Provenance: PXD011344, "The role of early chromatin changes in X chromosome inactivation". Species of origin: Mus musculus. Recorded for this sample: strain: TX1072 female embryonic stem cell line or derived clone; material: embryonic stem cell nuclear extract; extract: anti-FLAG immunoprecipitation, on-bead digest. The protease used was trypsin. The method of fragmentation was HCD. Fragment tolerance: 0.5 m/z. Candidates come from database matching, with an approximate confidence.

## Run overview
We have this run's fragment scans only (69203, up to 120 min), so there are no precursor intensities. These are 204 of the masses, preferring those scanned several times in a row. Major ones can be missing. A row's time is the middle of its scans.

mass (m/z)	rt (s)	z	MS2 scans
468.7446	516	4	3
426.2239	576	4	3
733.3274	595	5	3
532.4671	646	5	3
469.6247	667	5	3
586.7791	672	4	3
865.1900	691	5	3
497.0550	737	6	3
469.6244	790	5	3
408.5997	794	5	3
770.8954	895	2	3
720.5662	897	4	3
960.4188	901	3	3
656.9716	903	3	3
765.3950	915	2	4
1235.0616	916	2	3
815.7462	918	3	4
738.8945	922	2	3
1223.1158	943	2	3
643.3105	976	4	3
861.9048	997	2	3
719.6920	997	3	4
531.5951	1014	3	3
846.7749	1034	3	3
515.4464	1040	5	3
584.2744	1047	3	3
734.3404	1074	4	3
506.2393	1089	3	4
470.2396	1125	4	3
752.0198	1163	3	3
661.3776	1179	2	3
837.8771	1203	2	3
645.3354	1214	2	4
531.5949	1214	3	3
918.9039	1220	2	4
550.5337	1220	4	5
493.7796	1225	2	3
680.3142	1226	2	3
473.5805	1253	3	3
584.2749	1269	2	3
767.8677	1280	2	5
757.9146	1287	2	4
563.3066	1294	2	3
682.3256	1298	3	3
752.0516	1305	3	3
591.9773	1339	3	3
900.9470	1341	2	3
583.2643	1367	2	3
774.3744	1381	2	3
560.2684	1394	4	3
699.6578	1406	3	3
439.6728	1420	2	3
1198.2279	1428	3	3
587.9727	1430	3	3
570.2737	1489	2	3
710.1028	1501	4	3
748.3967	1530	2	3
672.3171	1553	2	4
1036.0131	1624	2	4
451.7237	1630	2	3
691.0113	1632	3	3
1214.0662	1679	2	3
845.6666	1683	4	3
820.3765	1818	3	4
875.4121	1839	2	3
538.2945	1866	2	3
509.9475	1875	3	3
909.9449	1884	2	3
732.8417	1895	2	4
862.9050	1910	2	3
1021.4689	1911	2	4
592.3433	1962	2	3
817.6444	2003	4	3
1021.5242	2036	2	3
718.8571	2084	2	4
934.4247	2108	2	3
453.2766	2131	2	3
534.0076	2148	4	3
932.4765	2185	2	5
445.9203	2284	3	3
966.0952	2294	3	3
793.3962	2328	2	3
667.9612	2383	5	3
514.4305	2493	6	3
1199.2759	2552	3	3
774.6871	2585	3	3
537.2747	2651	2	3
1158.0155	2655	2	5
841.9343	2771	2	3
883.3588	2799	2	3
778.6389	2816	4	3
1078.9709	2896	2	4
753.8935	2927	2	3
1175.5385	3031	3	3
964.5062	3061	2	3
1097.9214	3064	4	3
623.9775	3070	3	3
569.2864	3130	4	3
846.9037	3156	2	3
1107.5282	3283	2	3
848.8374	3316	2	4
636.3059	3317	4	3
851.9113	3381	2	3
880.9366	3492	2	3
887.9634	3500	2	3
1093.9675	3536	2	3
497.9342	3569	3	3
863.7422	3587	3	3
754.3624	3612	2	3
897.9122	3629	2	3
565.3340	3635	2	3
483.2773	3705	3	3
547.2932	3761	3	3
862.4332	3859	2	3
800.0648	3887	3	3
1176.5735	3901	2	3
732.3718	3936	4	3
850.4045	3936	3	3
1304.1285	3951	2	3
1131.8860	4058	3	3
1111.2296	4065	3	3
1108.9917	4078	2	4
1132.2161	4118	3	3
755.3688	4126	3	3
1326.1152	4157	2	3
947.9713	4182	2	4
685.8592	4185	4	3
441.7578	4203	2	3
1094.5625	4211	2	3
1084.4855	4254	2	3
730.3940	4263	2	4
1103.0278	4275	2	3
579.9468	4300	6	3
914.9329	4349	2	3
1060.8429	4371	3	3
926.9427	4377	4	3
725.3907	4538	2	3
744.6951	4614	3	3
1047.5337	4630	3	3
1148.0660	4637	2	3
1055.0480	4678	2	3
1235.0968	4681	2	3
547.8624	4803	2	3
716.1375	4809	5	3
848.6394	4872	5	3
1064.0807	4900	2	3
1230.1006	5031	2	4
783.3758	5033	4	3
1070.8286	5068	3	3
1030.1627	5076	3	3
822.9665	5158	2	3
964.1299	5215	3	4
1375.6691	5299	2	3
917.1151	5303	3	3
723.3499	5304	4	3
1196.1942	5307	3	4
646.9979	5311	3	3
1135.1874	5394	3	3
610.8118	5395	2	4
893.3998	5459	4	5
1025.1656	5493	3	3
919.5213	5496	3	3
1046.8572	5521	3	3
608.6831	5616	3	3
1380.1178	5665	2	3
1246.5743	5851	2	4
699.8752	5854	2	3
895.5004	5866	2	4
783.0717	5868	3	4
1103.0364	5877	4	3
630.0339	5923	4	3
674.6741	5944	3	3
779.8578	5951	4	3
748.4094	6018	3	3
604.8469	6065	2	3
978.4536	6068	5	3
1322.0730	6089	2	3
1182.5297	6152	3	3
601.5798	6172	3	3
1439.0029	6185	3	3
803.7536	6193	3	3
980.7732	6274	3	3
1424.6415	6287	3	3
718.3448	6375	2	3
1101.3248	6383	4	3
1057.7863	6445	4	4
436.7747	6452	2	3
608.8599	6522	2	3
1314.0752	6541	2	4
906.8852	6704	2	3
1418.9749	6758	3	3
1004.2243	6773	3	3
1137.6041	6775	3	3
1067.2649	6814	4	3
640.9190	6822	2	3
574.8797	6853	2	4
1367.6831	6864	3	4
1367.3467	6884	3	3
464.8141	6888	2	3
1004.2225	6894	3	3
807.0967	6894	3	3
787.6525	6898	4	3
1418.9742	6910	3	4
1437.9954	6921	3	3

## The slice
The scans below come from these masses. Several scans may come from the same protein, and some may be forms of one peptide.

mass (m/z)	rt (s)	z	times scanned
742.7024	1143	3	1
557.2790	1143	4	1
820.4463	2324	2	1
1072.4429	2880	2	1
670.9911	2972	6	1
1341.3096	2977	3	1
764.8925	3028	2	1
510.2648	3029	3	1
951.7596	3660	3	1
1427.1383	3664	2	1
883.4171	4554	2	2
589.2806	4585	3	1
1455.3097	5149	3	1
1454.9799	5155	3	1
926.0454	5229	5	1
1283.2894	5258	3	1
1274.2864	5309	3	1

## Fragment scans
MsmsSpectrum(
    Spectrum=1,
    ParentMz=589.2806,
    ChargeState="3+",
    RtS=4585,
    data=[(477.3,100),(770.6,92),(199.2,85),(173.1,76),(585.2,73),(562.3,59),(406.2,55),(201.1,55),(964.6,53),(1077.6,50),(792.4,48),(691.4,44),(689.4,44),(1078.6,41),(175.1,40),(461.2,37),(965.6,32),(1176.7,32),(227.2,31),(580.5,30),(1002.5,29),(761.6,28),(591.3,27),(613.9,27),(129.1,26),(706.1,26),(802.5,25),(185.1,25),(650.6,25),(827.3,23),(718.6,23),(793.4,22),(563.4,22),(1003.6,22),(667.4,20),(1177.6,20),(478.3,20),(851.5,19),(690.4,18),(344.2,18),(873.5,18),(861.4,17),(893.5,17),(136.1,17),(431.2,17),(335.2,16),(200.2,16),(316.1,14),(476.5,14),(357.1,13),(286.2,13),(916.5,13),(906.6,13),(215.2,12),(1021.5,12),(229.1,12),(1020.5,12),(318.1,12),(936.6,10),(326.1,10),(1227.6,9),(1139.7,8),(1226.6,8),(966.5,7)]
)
Ions assigned: 175.1 y1 +R, 461.2 y4 +GTQ, 562.3 y5 +T, 691.4 y6 +E, 792.4 y7 +T, 1020.5 y9 +DL, 201.1 b2 +SL, 316.1 b3 +D, 431.2 b4 +D, 861.4 b8, 286.2 y2-NH3, 1002.5 y9-H2O, 173.1 a2, 563.4 y5 13C, 793.4 y7 13C, 1003.6 y9-H2O 13C
Plausible peptides:
- SLDDIAMDLTETGTQR 99%

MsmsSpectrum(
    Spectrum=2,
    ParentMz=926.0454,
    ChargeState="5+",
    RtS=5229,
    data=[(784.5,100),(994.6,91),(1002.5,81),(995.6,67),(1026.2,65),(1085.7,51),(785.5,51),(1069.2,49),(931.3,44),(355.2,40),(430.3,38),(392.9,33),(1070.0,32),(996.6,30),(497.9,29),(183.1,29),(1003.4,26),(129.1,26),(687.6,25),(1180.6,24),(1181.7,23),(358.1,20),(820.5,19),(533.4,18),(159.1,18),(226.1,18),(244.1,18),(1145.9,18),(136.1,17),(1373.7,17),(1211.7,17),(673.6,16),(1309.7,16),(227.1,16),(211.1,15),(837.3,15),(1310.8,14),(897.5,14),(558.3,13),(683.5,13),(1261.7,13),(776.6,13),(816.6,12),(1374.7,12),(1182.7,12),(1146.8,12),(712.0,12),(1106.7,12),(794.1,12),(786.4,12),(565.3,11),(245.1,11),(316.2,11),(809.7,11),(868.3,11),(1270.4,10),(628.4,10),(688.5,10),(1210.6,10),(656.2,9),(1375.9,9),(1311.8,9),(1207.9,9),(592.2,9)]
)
Ions assigned: 430.3 y3 +PWK, 558.3 y4 +K, 784.5 y6 +PE, 392.9 y6 2+, 897.5 y7 +I, 994.6 y8 +P, 497.9 y8 2+, 533.4 y9 2+ +A, 1180.6 y10 +D, 1309.7 y11 +E, 712.0 y12 2+ +I, 776.6 y13 2+ +E, 1145.9 y20 2+, 931.3 y24 3+, 1085.7 y28 3+, 1207.9 y31 3+ +GFY, 244.1 b2 +DK, 683.5 b6, 820.5 b7 +H, 1210.6 b10 +WGF, 1373.7 b11 +Y, 1002.5 b25 3+, 1026.2 b26 3+ +A, 1069.2 b27 3+ +E, 129.1 y1-H2O, 316.2 y2-NH3, 226.1 b2-H2O, 355.2 b3-NH3, 687.6 b11 2+ or y5, 136.1 imm Y, 159.1 imm W, 785.5 y6 13C, 995.6 y8 13C, 1310.8 y11 13C, 1374.7 b11 13C
Plausible peptides:
- DKQVLVHWGFYPDSYDTWVHSNDVDAEIEDAPIPEKPWK 99%

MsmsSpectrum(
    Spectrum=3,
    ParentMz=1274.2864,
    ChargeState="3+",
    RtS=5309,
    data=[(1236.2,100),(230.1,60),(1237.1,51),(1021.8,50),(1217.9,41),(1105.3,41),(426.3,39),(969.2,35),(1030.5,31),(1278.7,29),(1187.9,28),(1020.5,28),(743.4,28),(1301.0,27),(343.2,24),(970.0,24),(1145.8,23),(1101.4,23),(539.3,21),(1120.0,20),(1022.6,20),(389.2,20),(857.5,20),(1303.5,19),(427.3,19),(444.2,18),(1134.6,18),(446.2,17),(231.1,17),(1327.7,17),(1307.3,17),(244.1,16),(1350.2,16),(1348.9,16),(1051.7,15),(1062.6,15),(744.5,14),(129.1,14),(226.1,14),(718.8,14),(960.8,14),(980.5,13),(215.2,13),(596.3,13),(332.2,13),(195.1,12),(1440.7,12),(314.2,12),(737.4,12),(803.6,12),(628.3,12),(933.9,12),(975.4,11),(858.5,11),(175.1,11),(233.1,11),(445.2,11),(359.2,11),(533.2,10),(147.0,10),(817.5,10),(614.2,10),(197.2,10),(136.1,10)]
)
Ions assigned: 175.1 y1 +R, 359.2 y3 +PS, 446.2 y4 +S, 533.2 y5 +S, 743.4 y7 +PL, 857.5 y8 +N, 1020.5 y9 +Y, 1440.7 y13, 230.1 b2 +TQ, 343.2 b3 +L, 444.2 b4 +T, 933.9 b17 2+, 1301.0 b23 2+, 244.1 y2-H2O, 969.2 y17-H2O 2+, 426.3 b4-H2O, 539.3 b5-H2O, 596.3 b6-H2O, 136.1 imm Y, 744.5 y7 13C, 858.5 y8 13C
Plausible peptides:
- TQLTIGLSEYENPVHSPYTSYYGSIYNPLSSPSR 90%

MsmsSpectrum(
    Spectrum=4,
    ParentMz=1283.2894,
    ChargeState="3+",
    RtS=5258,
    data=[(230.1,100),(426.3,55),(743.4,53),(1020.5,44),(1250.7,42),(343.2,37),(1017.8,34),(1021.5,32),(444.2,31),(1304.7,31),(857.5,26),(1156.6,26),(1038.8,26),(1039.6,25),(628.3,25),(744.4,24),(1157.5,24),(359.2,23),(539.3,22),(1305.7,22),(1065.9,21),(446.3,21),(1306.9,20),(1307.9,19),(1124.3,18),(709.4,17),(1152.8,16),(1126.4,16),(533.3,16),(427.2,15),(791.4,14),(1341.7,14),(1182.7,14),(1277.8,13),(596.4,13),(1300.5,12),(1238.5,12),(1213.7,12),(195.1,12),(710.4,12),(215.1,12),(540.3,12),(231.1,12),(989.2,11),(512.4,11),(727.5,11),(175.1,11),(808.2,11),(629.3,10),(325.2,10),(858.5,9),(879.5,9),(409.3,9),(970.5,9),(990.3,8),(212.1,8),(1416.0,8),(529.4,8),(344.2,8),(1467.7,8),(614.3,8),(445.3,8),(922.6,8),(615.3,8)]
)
Ions assigned: 175.1 y1 +R, 359.2 y3 +PS, 446.3 y4 +S, 533.3 y5 +S, 743.4 y7 +PL, 857.5 y8 +N, 1020.5 y9 +Y, 1304.7 y12 +GNI, 1467.7 y13 +Y, 230.1 b2 +TQ, 343.2 b3 +L, 444.2 b4 +T, 614.3 b6 +IG, 727.5 b7 +L, 628.3 y6-H2O, 212.1 b2-H2O, 325.2 b3-H2O, 426.3 b4-H2O, 539.3 b5-H2O, 596.4 b6-H2O, 709.4 b7-H2O, 529.4 a5, 445.3 b4 13C, 629.3 y6-H2O 13C, 744.4 y7 13C, 858.5 y8 13C, 1021.5 y9 13C, 1305.7 y12 13C
Plausible peptides:
- TQLTIGLSEYENPVHSPYTSYYGNIYNPLSSPSR 99%

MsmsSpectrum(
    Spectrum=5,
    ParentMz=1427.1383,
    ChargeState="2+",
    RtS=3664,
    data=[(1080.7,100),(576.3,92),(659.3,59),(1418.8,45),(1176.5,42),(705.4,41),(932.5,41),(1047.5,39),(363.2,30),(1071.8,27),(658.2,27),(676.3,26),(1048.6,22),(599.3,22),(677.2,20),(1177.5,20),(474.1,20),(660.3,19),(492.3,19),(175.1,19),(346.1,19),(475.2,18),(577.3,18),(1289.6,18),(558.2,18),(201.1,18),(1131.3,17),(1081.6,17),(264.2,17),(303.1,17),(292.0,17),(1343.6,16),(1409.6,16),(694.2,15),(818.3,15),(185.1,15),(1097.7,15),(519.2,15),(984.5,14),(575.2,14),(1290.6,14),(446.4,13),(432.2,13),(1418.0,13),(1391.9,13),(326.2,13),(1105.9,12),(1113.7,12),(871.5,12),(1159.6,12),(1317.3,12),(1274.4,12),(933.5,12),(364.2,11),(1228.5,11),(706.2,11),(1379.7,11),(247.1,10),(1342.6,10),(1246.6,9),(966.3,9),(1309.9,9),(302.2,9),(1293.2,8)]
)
Ions assigned: 175.1 y1 +R, 303.1 y2 +Q, 432.2 y3 +E, 519.2 y4 +S, 576.3 y5 +G, 705.4 y6 +E, 932.5 y8 +NL, 1047.5 y9 +D, 1176.5 y10 +E, 1289.6 y11 +L, 1080.7 y20 2+, 1131.3 y21 2+ +T, 292.0 b2 +QY, 363.2 b3 +A, 492.3 b4 +E, 694.2 b6 +TT, 346.1 b3-NH3, 474.1 b4-H2O, 575.2 b5-H2O, 676.3 b6-H2O, 264.2 a2, 1159.6 b11-H2O or y10-NH3, 577.3 y5 13C, 706.2 y6 13C, 933.5 y8 13C, 1048.6 y9 13C, 1290.6 y11 13C
Plausible peptides:
- QYAETTPLDGTDGSQLEDNLEGSEQR 99%

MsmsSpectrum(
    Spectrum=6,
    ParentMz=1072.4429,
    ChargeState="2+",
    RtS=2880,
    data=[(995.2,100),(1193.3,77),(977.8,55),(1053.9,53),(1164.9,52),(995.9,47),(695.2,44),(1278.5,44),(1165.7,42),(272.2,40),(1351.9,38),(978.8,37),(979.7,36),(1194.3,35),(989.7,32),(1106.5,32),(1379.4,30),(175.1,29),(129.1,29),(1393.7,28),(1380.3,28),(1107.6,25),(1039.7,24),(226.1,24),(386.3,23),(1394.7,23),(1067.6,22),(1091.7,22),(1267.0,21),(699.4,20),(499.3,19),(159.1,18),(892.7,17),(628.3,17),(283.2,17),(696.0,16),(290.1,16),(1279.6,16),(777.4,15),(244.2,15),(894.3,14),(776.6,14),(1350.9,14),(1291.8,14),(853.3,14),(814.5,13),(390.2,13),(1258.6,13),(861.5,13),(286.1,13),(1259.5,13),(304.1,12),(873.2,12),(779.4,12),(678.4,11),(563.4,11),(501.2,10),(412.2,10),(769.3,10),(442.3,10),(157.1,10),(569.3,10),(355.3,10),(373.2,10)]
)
Ions assigned: 272.2 y2 +PR, 386.3 y3 +N, 499.3 y4 +L, 628.3 y5 +E, 699.4 y6 +A, 814.5 y7 +D, 1106.5 y9 +YE, 1278.5 y11 +GD, 1393.7 y12 +D, 304.1 b3 +SSE, 286.1 b3-H2O, 373.2 b4-H2O, 157.1 b2-H2O or y1-H2O, 175.1 b2 or y1, 1107.6 y9 13C, 1279.6 y11 13C, 1394.7 y12 13C
Plausible peptides:
- SSESSCGLDGDYEDAELNPR 99%

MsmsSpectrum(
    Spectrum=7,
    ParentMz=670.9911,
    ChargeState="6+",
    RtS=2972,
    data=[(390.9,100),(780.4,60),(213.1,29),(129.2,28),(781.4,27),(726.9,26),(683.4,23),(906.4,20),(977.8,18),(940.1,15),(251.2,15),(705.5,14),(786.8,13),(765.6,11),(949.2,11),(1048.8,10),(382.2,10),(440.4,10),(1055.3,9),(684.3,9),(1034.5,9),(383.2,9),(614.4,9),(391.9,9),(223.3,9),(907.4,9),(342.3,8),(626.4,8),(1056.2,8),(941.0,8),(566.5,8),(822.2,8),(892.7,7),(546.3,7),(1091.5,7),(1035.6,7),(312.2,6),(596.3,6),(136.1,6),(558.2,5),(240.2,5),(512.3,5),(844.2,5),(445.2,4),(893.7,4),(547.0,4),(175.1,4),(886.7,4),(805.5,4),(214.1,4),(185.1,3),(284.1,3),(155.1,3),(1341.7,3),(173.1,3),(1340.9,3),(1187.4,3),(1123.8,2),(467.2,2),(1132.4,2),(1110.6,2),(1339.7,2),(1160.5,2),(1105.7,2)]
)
Ions assigned: 175.1 y1 +R, 383.2 y3 +HA, 512.3 y4 +E, 626.4 y5 +N, 683.4 y6 +G, 342.3 y6 2+, 780.4 y7 +P, 390.9 y7 2+, 440.4 y8 2+ +V, 1091.5 y10 +PD, 546.3 y10 2+, 251.2 b2 +HL, 467.2 b4 +ES, 614.4 b5 +F, 906.4 b7 +YE, 1034.5 b8 +K, 566.5 b9 2+ +P, 765.6 b13 2+, 822.2 b14 2+ +I, 1187.4 b20 2+, 977.8 b25 3+, 596.3 b5-H2O, 223.3 a2, 136.1 imm Y, 684.3 y6 13C, 781.4 y7 13C, 907.4 b7 13C, 1035.6 b8 13C
Plausible peptides:
- HLESFYEKPPPGFIKEDETKPEDCIPDVPGNEHAR 99%

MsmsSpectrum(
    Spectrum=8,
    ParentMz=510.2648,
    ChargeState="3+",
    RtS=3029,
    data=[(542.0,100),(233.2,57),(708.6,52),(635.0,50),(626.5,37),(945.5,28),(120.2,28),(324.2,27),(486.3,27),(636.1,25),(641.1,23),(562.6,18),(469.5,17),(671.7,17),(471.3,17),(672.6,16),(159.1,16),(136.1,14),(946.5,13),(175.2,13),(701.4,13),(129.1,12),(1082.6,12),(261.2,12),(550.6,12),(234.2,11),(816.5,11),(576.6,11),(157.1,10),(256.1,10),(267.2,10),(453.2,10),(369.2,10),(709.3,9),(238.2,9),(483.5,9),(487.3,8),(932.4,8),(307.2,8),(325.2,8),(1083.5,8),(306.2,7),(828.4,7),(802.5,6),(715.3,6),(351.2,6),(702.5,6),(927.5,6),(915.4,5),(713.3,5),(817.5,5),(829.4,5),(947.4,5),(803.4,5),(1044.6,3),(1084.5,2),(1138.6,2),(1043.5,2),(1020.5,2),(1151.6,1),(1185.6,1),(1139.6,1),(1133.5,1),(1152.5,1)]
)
Ions assigned: 486.3 y5, 701.4 y7 +SK, 351.2 y7 2+, 816.5 y8 +D, 945.5 y9 +E, 1082.6 y10 +H, 542.0 y10 2+, 635.0 y11 2+ +W, 708.6 y12 2+ +F, 261.2 b2 +LF, 713.3 b5 +WHE, 828.4 b6 +D, 915.4 b7 +S, 1043.5 b8 +K, 471.3 b12 3+, 927.5 y9-H2O, 641.1 b11-H2O 2+, 233.2 a2, 120.2 imm F, 159.1 imm W, 487.3 y5 13C, 702.5 y7 13C, 817.5 y8 13C, 946.5 y9 13C, 1083.5 y10 13C
Plausible peptides:
- LFWHEDSKPGTLV 99%

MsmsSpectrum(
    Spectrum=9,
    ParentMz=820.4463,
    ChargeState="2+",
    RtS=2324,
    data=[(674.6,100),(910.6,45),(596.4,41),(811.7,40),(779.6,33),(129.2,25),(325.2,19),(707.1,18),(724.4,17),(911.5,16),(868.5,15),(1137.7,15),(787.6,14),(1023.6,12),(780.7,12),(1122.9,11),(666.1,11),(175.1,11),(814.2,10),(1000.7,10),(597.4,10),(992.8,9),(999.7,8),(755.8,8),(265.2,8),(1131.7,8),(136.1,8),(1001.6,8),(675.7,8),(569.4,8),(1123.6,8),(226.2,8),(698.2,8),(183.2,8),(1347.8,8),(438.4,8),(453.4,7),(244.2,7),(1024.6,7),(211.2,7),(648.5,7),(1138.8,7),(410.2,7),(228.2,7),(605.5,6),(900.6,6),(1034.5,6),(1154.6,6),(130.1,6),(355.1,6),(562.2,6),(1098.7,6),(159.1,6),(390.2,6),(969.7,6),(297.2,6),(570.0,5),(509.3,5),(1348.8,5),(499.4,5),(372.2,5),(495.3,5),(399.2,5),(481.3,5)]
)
Ions assigned: 175.1 y1 +R, 499.4 y4 +PQV, 596.4 y5 +P, 724.4 y6 +K, 910.6 y8 +GE, 1023.6 y9 +I, 1137.7 y10 +N, 569.4 y10 2+, 1347.8 y12 +PL, 674.6 y12 2+, 755.8 y13 2+ +Y, 390.2 b3 +EYP, 481.3 y4-H2O, 372.2 b3-H2O, 1123.6 b10-H2O, 265.2 a2, 811.7 prec-H2O 2+, 136.1 imm Y, 597.4 y5 13C, 911.5 y8 13C, 1024.6 y9 13C, 1138.8 y10 13C
Plausible peptides:
- EYPLNIGEKPPQVR 99%

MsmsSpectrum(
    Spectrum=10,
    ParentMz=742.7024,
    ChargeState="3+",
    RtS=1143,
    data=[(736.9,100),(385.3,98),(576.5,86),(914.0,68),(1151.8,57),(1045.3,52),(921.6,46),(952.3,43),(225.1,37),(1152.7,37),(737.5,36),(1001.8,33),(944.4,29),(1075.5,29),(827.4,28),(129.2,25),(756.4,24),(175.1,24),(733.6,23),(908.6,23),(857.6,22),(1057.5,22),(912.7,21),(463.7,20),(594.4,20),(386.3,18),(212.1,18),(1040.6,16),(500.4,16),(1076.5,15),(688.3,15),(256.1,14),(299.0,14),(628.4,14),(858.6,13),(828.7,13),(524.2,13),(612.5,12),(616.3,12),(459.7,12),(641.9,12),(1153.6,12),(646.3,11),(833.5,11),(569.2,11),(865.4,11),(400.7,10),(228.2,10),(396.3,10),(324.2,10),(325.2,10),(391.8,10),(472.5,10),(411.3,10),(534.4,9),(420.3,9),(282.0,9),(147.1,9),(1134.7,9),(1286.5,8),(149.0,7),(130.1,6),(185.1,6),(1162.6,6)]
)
Ions assigned: 175.1 y1 +R, 385.3 y3 +PL, 500.4 y4 +D, 628.4 y5 +K, 756.4 y6 +Q, 827.4 y7 +A, 1151.8 y10 +PNL, 576.5 y10 2+, 641.9 y11 2+ +M, 908.6 y17 2+, 952.3 y18 2+ +S, 1001.8 y19 2+ +V, 1045.3 y20 2+ +S, 225.1 b2 +HS, 324.2 b3 +V, 411.3 b4 +S, 400.7 b8 2+, 944.4 b10 +GS, 1075.5 b11 +M, 1286.5 b13 +PN, 921.6 b18 2+, 463.7 b10-H2O 2+, 1057.5 b11-H2O, 912.7 b18-H2O 2+, 736.9 prec-H2O 3+, 386.3 y3 13C, 1076.5 b11 13C, 1152.7 y10 13C
Plausible peptides:
- HSVSTSNSGSMPNLAQKDPLR 99%

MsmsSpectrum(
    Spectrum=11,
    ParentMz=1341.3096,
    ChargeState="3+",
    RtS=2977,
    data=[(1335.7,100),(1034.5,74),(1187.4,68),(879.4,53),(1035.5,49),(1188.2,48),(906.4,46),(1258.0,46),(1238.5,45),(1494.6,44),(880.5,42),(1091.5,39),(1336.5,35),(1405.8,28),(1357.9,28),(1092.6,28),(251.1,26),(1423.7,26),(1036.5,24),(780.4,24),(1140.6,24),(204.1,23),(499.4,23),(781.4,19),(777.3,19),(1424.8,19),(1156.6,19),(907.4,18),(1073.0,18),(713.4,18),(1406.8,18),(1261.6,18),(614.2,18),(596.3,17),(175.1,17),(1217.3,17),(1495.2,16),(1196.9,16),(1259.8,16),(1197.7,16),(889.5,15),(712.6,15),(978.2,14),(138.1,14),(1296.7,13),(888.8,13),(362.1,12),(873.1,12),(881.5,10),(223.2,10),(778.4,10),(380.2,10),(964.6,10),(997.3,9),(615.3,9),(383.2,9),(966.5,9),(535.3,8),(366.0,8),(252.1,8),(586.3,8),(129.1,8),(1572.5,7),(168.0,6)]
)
Ions assigned: 175.1 y1 +R, 383.2 y3 +HA, 780.4 y7, 879.4 y8 +V, 1091.5 y10 +PD, 1494.6 y27 2+, 1258.0 y33 3+, 251.1 b2 +HL, 380.2 b3 +E, 614.2 b5 +SF, 777.3 b6 +Y, 906.4 b7 +E, 1034.5 b8 +K, 1073.0 b18 2+, 1187.4 b20 2+ +TK, 1357.9 b23 2+ +PED, 362.1 b3-H2O, 596.3 b5-H2O, 223.2 a2, 586.3 a5, 615.3 b5 13C, 778.4 b6 13C, 907.4 b7 13C, 1035.5 b8 13C, 1092.6 y10 13C
Plausible peptides:
- HLESFYEKPPPGFIKEDETKPEDCIPDVPGNEHAR with an M+1 precursor 80%

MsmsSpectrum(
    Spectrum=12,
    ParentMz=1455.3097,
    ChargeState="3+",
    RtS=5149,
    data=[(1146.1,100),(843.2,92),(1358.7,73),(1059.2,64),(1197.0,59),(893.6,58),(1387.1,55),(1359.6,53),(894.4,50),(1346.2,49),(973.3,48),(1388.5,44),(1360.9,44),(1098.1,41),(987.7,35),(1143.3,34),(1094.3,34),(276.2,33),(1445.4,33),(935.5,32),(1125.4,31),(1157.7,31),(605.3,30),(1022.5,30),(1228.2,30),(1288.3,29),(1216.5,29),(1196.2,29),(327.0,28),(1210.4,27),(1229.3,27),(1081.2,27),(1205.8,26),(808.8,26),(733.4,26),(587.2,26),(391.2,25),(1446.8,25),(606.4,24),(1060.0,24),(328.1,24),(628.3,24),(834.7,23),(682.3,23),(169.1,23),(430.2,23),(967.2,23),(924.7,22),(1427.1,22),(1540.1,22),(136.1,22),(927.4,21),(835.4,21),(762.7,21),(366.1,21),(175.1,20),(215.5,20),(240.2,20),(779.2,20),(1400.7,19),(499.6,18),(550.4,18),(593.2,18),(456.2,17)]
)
Ions assigned: 276.2 y2 +TR, 391.2 y3 +D, 733.4 y6 +QTL, 834.7 y7 +T, 935.5 y8 +T, 1358.7 y11 +PYY, 843.2 y15 2+, 893.6 y16 2+ +T, 1157.7 y20 2+, 1388.5 b26 2+, 175.1 y1 or b2, 587.2 b6-H2O or y5-H2O, 605.3 y5 or b6, 136.1 imm Y, 1359.6 y11 13C
Plausible peptides:
- SSSTEILDDGSSYTSQSSSEYYCVTPAASPYYTTQTLDTR with an M+2 precursor 90%

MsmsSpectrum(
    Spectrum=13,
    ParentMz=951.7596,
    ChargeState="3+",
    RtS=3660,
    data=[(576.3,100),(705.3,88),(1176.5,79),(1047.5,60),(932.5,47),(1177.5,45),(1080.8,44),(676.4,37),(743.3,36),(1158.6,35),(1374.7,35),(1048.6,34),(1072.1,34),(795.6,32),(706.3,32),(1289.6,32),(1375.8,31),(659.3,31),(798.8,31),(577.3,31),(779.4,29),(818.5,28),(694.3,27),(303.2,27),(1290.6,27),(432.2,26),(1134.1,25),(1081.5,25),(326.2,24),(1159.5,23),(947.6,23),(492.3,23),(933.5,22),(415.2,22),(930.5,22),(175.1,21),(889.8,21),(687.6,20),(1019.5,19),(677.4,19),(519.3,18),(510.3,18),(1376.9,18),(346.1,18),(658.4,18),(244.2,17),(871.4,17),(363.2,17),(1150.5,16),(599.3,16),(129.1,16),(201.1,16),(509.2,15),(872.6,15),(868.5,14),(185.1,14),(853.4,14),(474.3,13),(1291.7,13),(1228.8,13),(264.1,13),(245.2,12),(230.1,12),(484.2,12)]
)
Same neutral mass as scan 5, in a different charge state and at about the same time. Recurring here: scan 5's y4, y5, y6, y8, y9, y10, y11 and y20 2+.
Ions assigned: 175.1 y1 +R, 303.2 y2 +Q, 432.2 y3 +E, 519.3 y4 +S, 576.3 y5 +G, 705.3 y6 +E, 818.5 y7 +L, 932.5 y8 +N, 1047.5 y9 +D, 1176.5 y10 +E, 1289.6 y11 +L, 889.8 y16 2+, 1080.8 y20 2+, 363.2 b3 +QYA, 492.3 b4 +E, 694.3 b6 +TT, 1019.5 b9 +PLD, 510.3 b9 2+, 415.2 y3-NH3, 346.1 b3-NH3, 474.3 b4-H2O, 676.4 b6-H2O, 264.1 a2, 577.3 y5 13C, 677.4 b6-H2O 13C, 706.3 y6 13C, 933.5 y8 13C, 1048.6 y9 13C, 1290.6 y11 13C
Plausible peptides:
- QYAETTPLDGTDGSQLEDNLEGSEQR 99%

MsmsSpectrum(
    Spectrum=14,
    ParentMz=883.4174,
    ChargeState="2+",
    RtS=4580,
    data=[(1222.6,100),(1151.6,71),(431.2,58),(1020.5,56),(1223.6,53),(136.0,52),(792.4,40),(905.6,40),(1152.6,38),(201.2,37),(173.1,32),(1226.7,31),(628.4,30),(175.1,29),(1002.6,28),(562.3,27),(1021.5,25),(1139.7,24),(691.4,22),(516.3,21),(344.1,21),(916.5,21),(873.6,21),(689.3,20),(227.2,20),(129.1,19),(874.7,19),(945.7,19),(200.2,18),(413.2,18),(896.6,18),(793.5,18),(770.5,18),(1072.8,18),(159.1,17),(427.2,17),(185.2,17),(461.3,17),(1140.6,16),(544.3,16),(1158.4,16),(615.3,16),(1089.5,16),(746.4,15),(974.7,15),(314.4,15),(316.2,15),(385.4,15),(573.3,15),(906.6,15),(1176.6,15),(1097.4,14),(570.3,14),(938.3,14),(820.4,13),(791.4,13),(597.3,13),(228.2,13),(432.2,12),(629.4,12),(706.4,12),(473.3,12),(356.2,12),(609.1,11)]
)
Same neutral mass as scan 1, at another charge and at about the same time. Shared peaks include scan 1's b3, b4, y1, y4, y5, y6, y7 and y9.
Ions assigned: 175.1 y1 +R, 461.3 y4 +GTQ, 562.3 y5 +T, 691.4 y6 +E, 792.4 y7 +T, 905.6 y8 +L, 1020.5 y9 +D, 1151.6 y10 +M, 1222.6 y11 +A, 201.2 b2 +SL, 316.2 b3 +D, 431.2 b4 +D, 544.3 b5 +I, 615.3 b6 +A, 746.4 b7 +M, 413.2 b4-H2O, 597.3 b6-H2O, 173.1 a2, 516.3 a5, 432.2 b4 13C, 793.5 y7 13C, 906.6 y8 13C, 1021.5 y9 13C, 1152.6 y10 13C, 1223.6 y11 13C
Plausible peptides:
- SLDDIAMDLTETGTQR 99%

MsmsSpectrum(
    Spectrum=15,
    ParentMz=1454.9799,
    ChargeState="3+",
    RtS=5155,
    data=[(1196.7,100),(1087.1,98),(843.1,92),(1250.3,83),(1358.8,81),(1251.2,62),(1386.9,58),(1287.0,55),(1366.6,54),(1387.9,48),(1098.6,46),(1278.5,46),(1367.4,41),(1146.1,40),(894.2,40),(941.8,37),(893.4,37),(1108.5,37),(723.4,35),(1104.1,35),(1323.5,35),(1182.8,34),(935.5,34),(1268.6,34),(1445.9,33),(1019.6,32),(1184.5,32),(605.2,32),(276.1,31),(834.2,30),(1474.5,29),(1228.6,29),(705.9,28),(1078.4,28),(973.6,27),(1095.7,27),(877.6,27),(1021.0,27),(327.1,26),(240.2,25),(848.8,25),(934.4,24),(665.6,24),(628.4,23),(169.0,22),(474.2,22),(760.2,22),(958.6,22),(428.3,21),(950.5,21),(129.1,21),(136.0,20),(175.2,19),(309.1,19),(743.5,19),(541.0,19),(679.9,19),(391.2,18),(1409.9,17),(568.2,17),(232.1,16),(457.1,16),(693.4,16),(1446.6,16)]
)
Ions assigned: 276.1 y2 +TR, 391.2 y3 +D, 935.5 y8, 1098.6 y9 +Y, 1358.8 y11 +PY, 679.9 y11 2+, 1445.9 y12 +S, 723.4 y12 2+, 843.1 y15 2+ +PAA, 474.2 b5-H2O, 175.2 y1 or b2, 605.2 y5 or b6, 136.0 imm Y
Plausible peptides:
- SSSTEILDDGSSYTSQSSSEYYCVTPAASPYYTTQTLDTR with an M+1 precursor 90%

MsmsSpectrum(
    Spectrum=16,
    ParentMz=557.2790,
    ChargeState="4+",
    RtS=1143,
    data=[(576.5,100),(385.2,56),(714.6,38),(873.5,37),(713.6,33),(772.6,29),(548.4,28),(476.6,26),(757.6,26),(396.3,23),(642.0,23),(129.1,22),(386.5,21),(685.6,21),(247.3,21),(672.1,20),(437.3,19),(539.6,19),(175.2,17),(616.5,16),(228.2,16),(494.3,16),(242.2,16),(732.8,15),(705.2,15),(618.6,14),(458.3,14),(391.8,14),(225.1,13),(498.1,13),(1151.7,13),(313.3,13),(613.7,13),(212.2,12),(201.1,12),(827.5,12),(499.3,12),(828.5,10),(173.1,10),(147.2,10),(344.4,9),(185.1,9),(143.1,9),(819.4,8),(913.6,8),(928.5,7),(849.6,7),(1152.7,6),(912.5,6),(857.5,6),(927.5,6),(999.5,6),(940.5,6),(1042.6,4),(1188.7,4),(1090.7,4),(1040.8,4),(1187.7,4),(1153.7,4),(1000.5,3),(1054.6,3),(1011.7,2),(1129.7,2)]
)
The same neutral mass as scan 10, at another charge and at about the same time. Shared peaks include that scan's b2, y1, y3, y7, y10, y10 2+ and y11 2+.
Ions assigned: 175.2 y1 +R, 385.2 y3 +PL, 827.5 y7, 940.5 y8 +L, 1054.6 y9 +N, 1151.7 y10 +P, 576.5 y10 2+, 642.0 y11 2+ +M, 685.6 y12 2+ +S, 476.6 y13 3+ +G, 757.6 y14 2+ +S, 225.1 b2 +HS, 857.5 b9, 494.3 b5-H2O, 927.5 b10-NH3, 912.5 b18-H2O 2+, 713.6 y13 2+ or b7, 1152.7 y10 13C
Plausible peptides:
- HSVSTSNSGSMPNLAQKDPLR 99%

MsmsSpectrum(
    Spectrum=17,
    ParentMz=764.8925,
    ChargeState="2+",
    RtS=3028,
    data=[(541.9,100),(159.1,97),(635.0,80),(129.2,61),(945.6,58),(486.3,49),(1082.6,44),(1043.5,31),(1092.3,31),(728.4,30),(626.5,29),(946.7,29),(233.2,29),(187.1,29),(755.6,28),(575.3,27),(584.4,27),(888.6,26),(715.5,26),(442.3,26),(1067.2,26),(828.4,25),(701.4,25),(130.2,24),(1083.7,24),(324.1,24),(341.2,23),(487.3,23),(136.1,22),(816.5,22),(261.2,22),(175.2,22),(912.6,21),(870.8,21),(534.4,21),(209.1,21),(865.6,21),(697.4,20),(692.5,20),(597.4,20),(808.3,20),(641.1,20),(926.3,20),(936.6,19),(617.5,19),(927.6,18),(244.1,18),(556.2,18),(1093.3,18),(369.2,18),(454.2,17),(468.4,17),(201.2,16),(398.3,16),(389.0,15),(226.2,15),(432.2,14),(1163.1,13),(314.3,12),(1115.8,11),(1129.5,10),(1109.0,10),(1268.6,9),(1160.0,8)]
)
The same neutral mass as scan 8, in a different charge state and at about the same time. The peaks in common include that scan's b8, y5, y7, y8, y9, y10, y10 2+ and y11 2+.
Ions assigned: 486.3 y5, 701.4 y7 +SK, 816.5 y8 +D, 945.6 y9 +E, 1082.6 y10 +H, 541.9 y10 2+, 1268.6 y11 +W, 635.0 y11 2+, 261.2 b2 +LF, 584.4 b4 +WH, 828.4 b6 +ED, 1043.5 b8 +SK, 314.3 y3-H2O, 597.4 y6-NH3, 233.2 a2, 556.2 a4, 159.1 imm W, 946.7 y9 13C, 1083.7 y10 13C
Plausible peptides:
- LFWHEDSKPGTLV 99%

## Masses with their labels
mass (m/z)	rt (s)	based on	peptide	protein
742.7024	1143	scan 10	HSVSTSNSGSMPNLAQKDPLR	Frmd4b
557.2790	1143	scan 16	HSVSTSNSGSMPNLAQKDPLR	Frmd4b
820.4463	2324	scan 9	EYPLNIGEKPPQVR	Frmd4b
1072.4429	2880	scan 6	SSESSCGLDGDYEDAELNPR	Bcr
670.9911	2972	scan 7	HLESFYEKPPPGFIKEDETKPEDCIPDVPGNEHAR	rp9
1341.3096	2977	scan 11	HLESFYEKPPPGFIKEDETKPEDCIPDVPGNEHAR with an M+1 precursor (uncertain)	rp9, if the peptide is right
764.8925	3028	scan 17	LFWHEDSKPGTLV	Frmd4b
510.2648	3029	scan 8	LFWHEDSKPGTLV	Frmd4b
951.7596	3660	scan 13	QYAETTPLDGTDGSQLEDNLEGSEQR	Frmd4b
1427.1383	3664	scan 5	QYAETTPLDGTDGSQLEDNLEGSEQR	Frmd4b
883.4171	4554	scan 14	SLDDIAMDLTETGTQR	Frmd4b
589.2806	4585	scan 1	SLDDIAMDLTETGTQR	Frmd4b
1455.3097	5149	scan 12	SSSTEILDDGSSYTSQSSSEYYCVTPAASPYYTTQTLDTR with an M+2 precursor	Frmd4b
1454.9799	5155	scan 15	SSSTEILDDGSSYTSQSSSEYYCVTPAASPYYTTQTLDTR with an M+1 precursor	Frmd4b
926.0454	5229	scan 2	DKQVLVHWGFYPDSYDTWVHSNDVDAEIEDAPIPEKPWK	Smarcc1
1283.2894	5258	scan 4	TQLTIGLSEYENPVHSPYTSYYGNIYNPLSSPSR	a variant or close relative of Frmd4b
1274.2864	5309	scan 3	TQLTIGLSEYENPVHSPYTSYYGSIYNPLSSPSR	Frmd4b

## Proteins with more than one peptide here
- Scans 1, 3, 4, 5, 8, 9, 10, 12, 13, 14, 15, 16 and 17: 8 peptides of FERM domain-containing protein 4B (Frmd4b, Q920B0) or of its close relatives.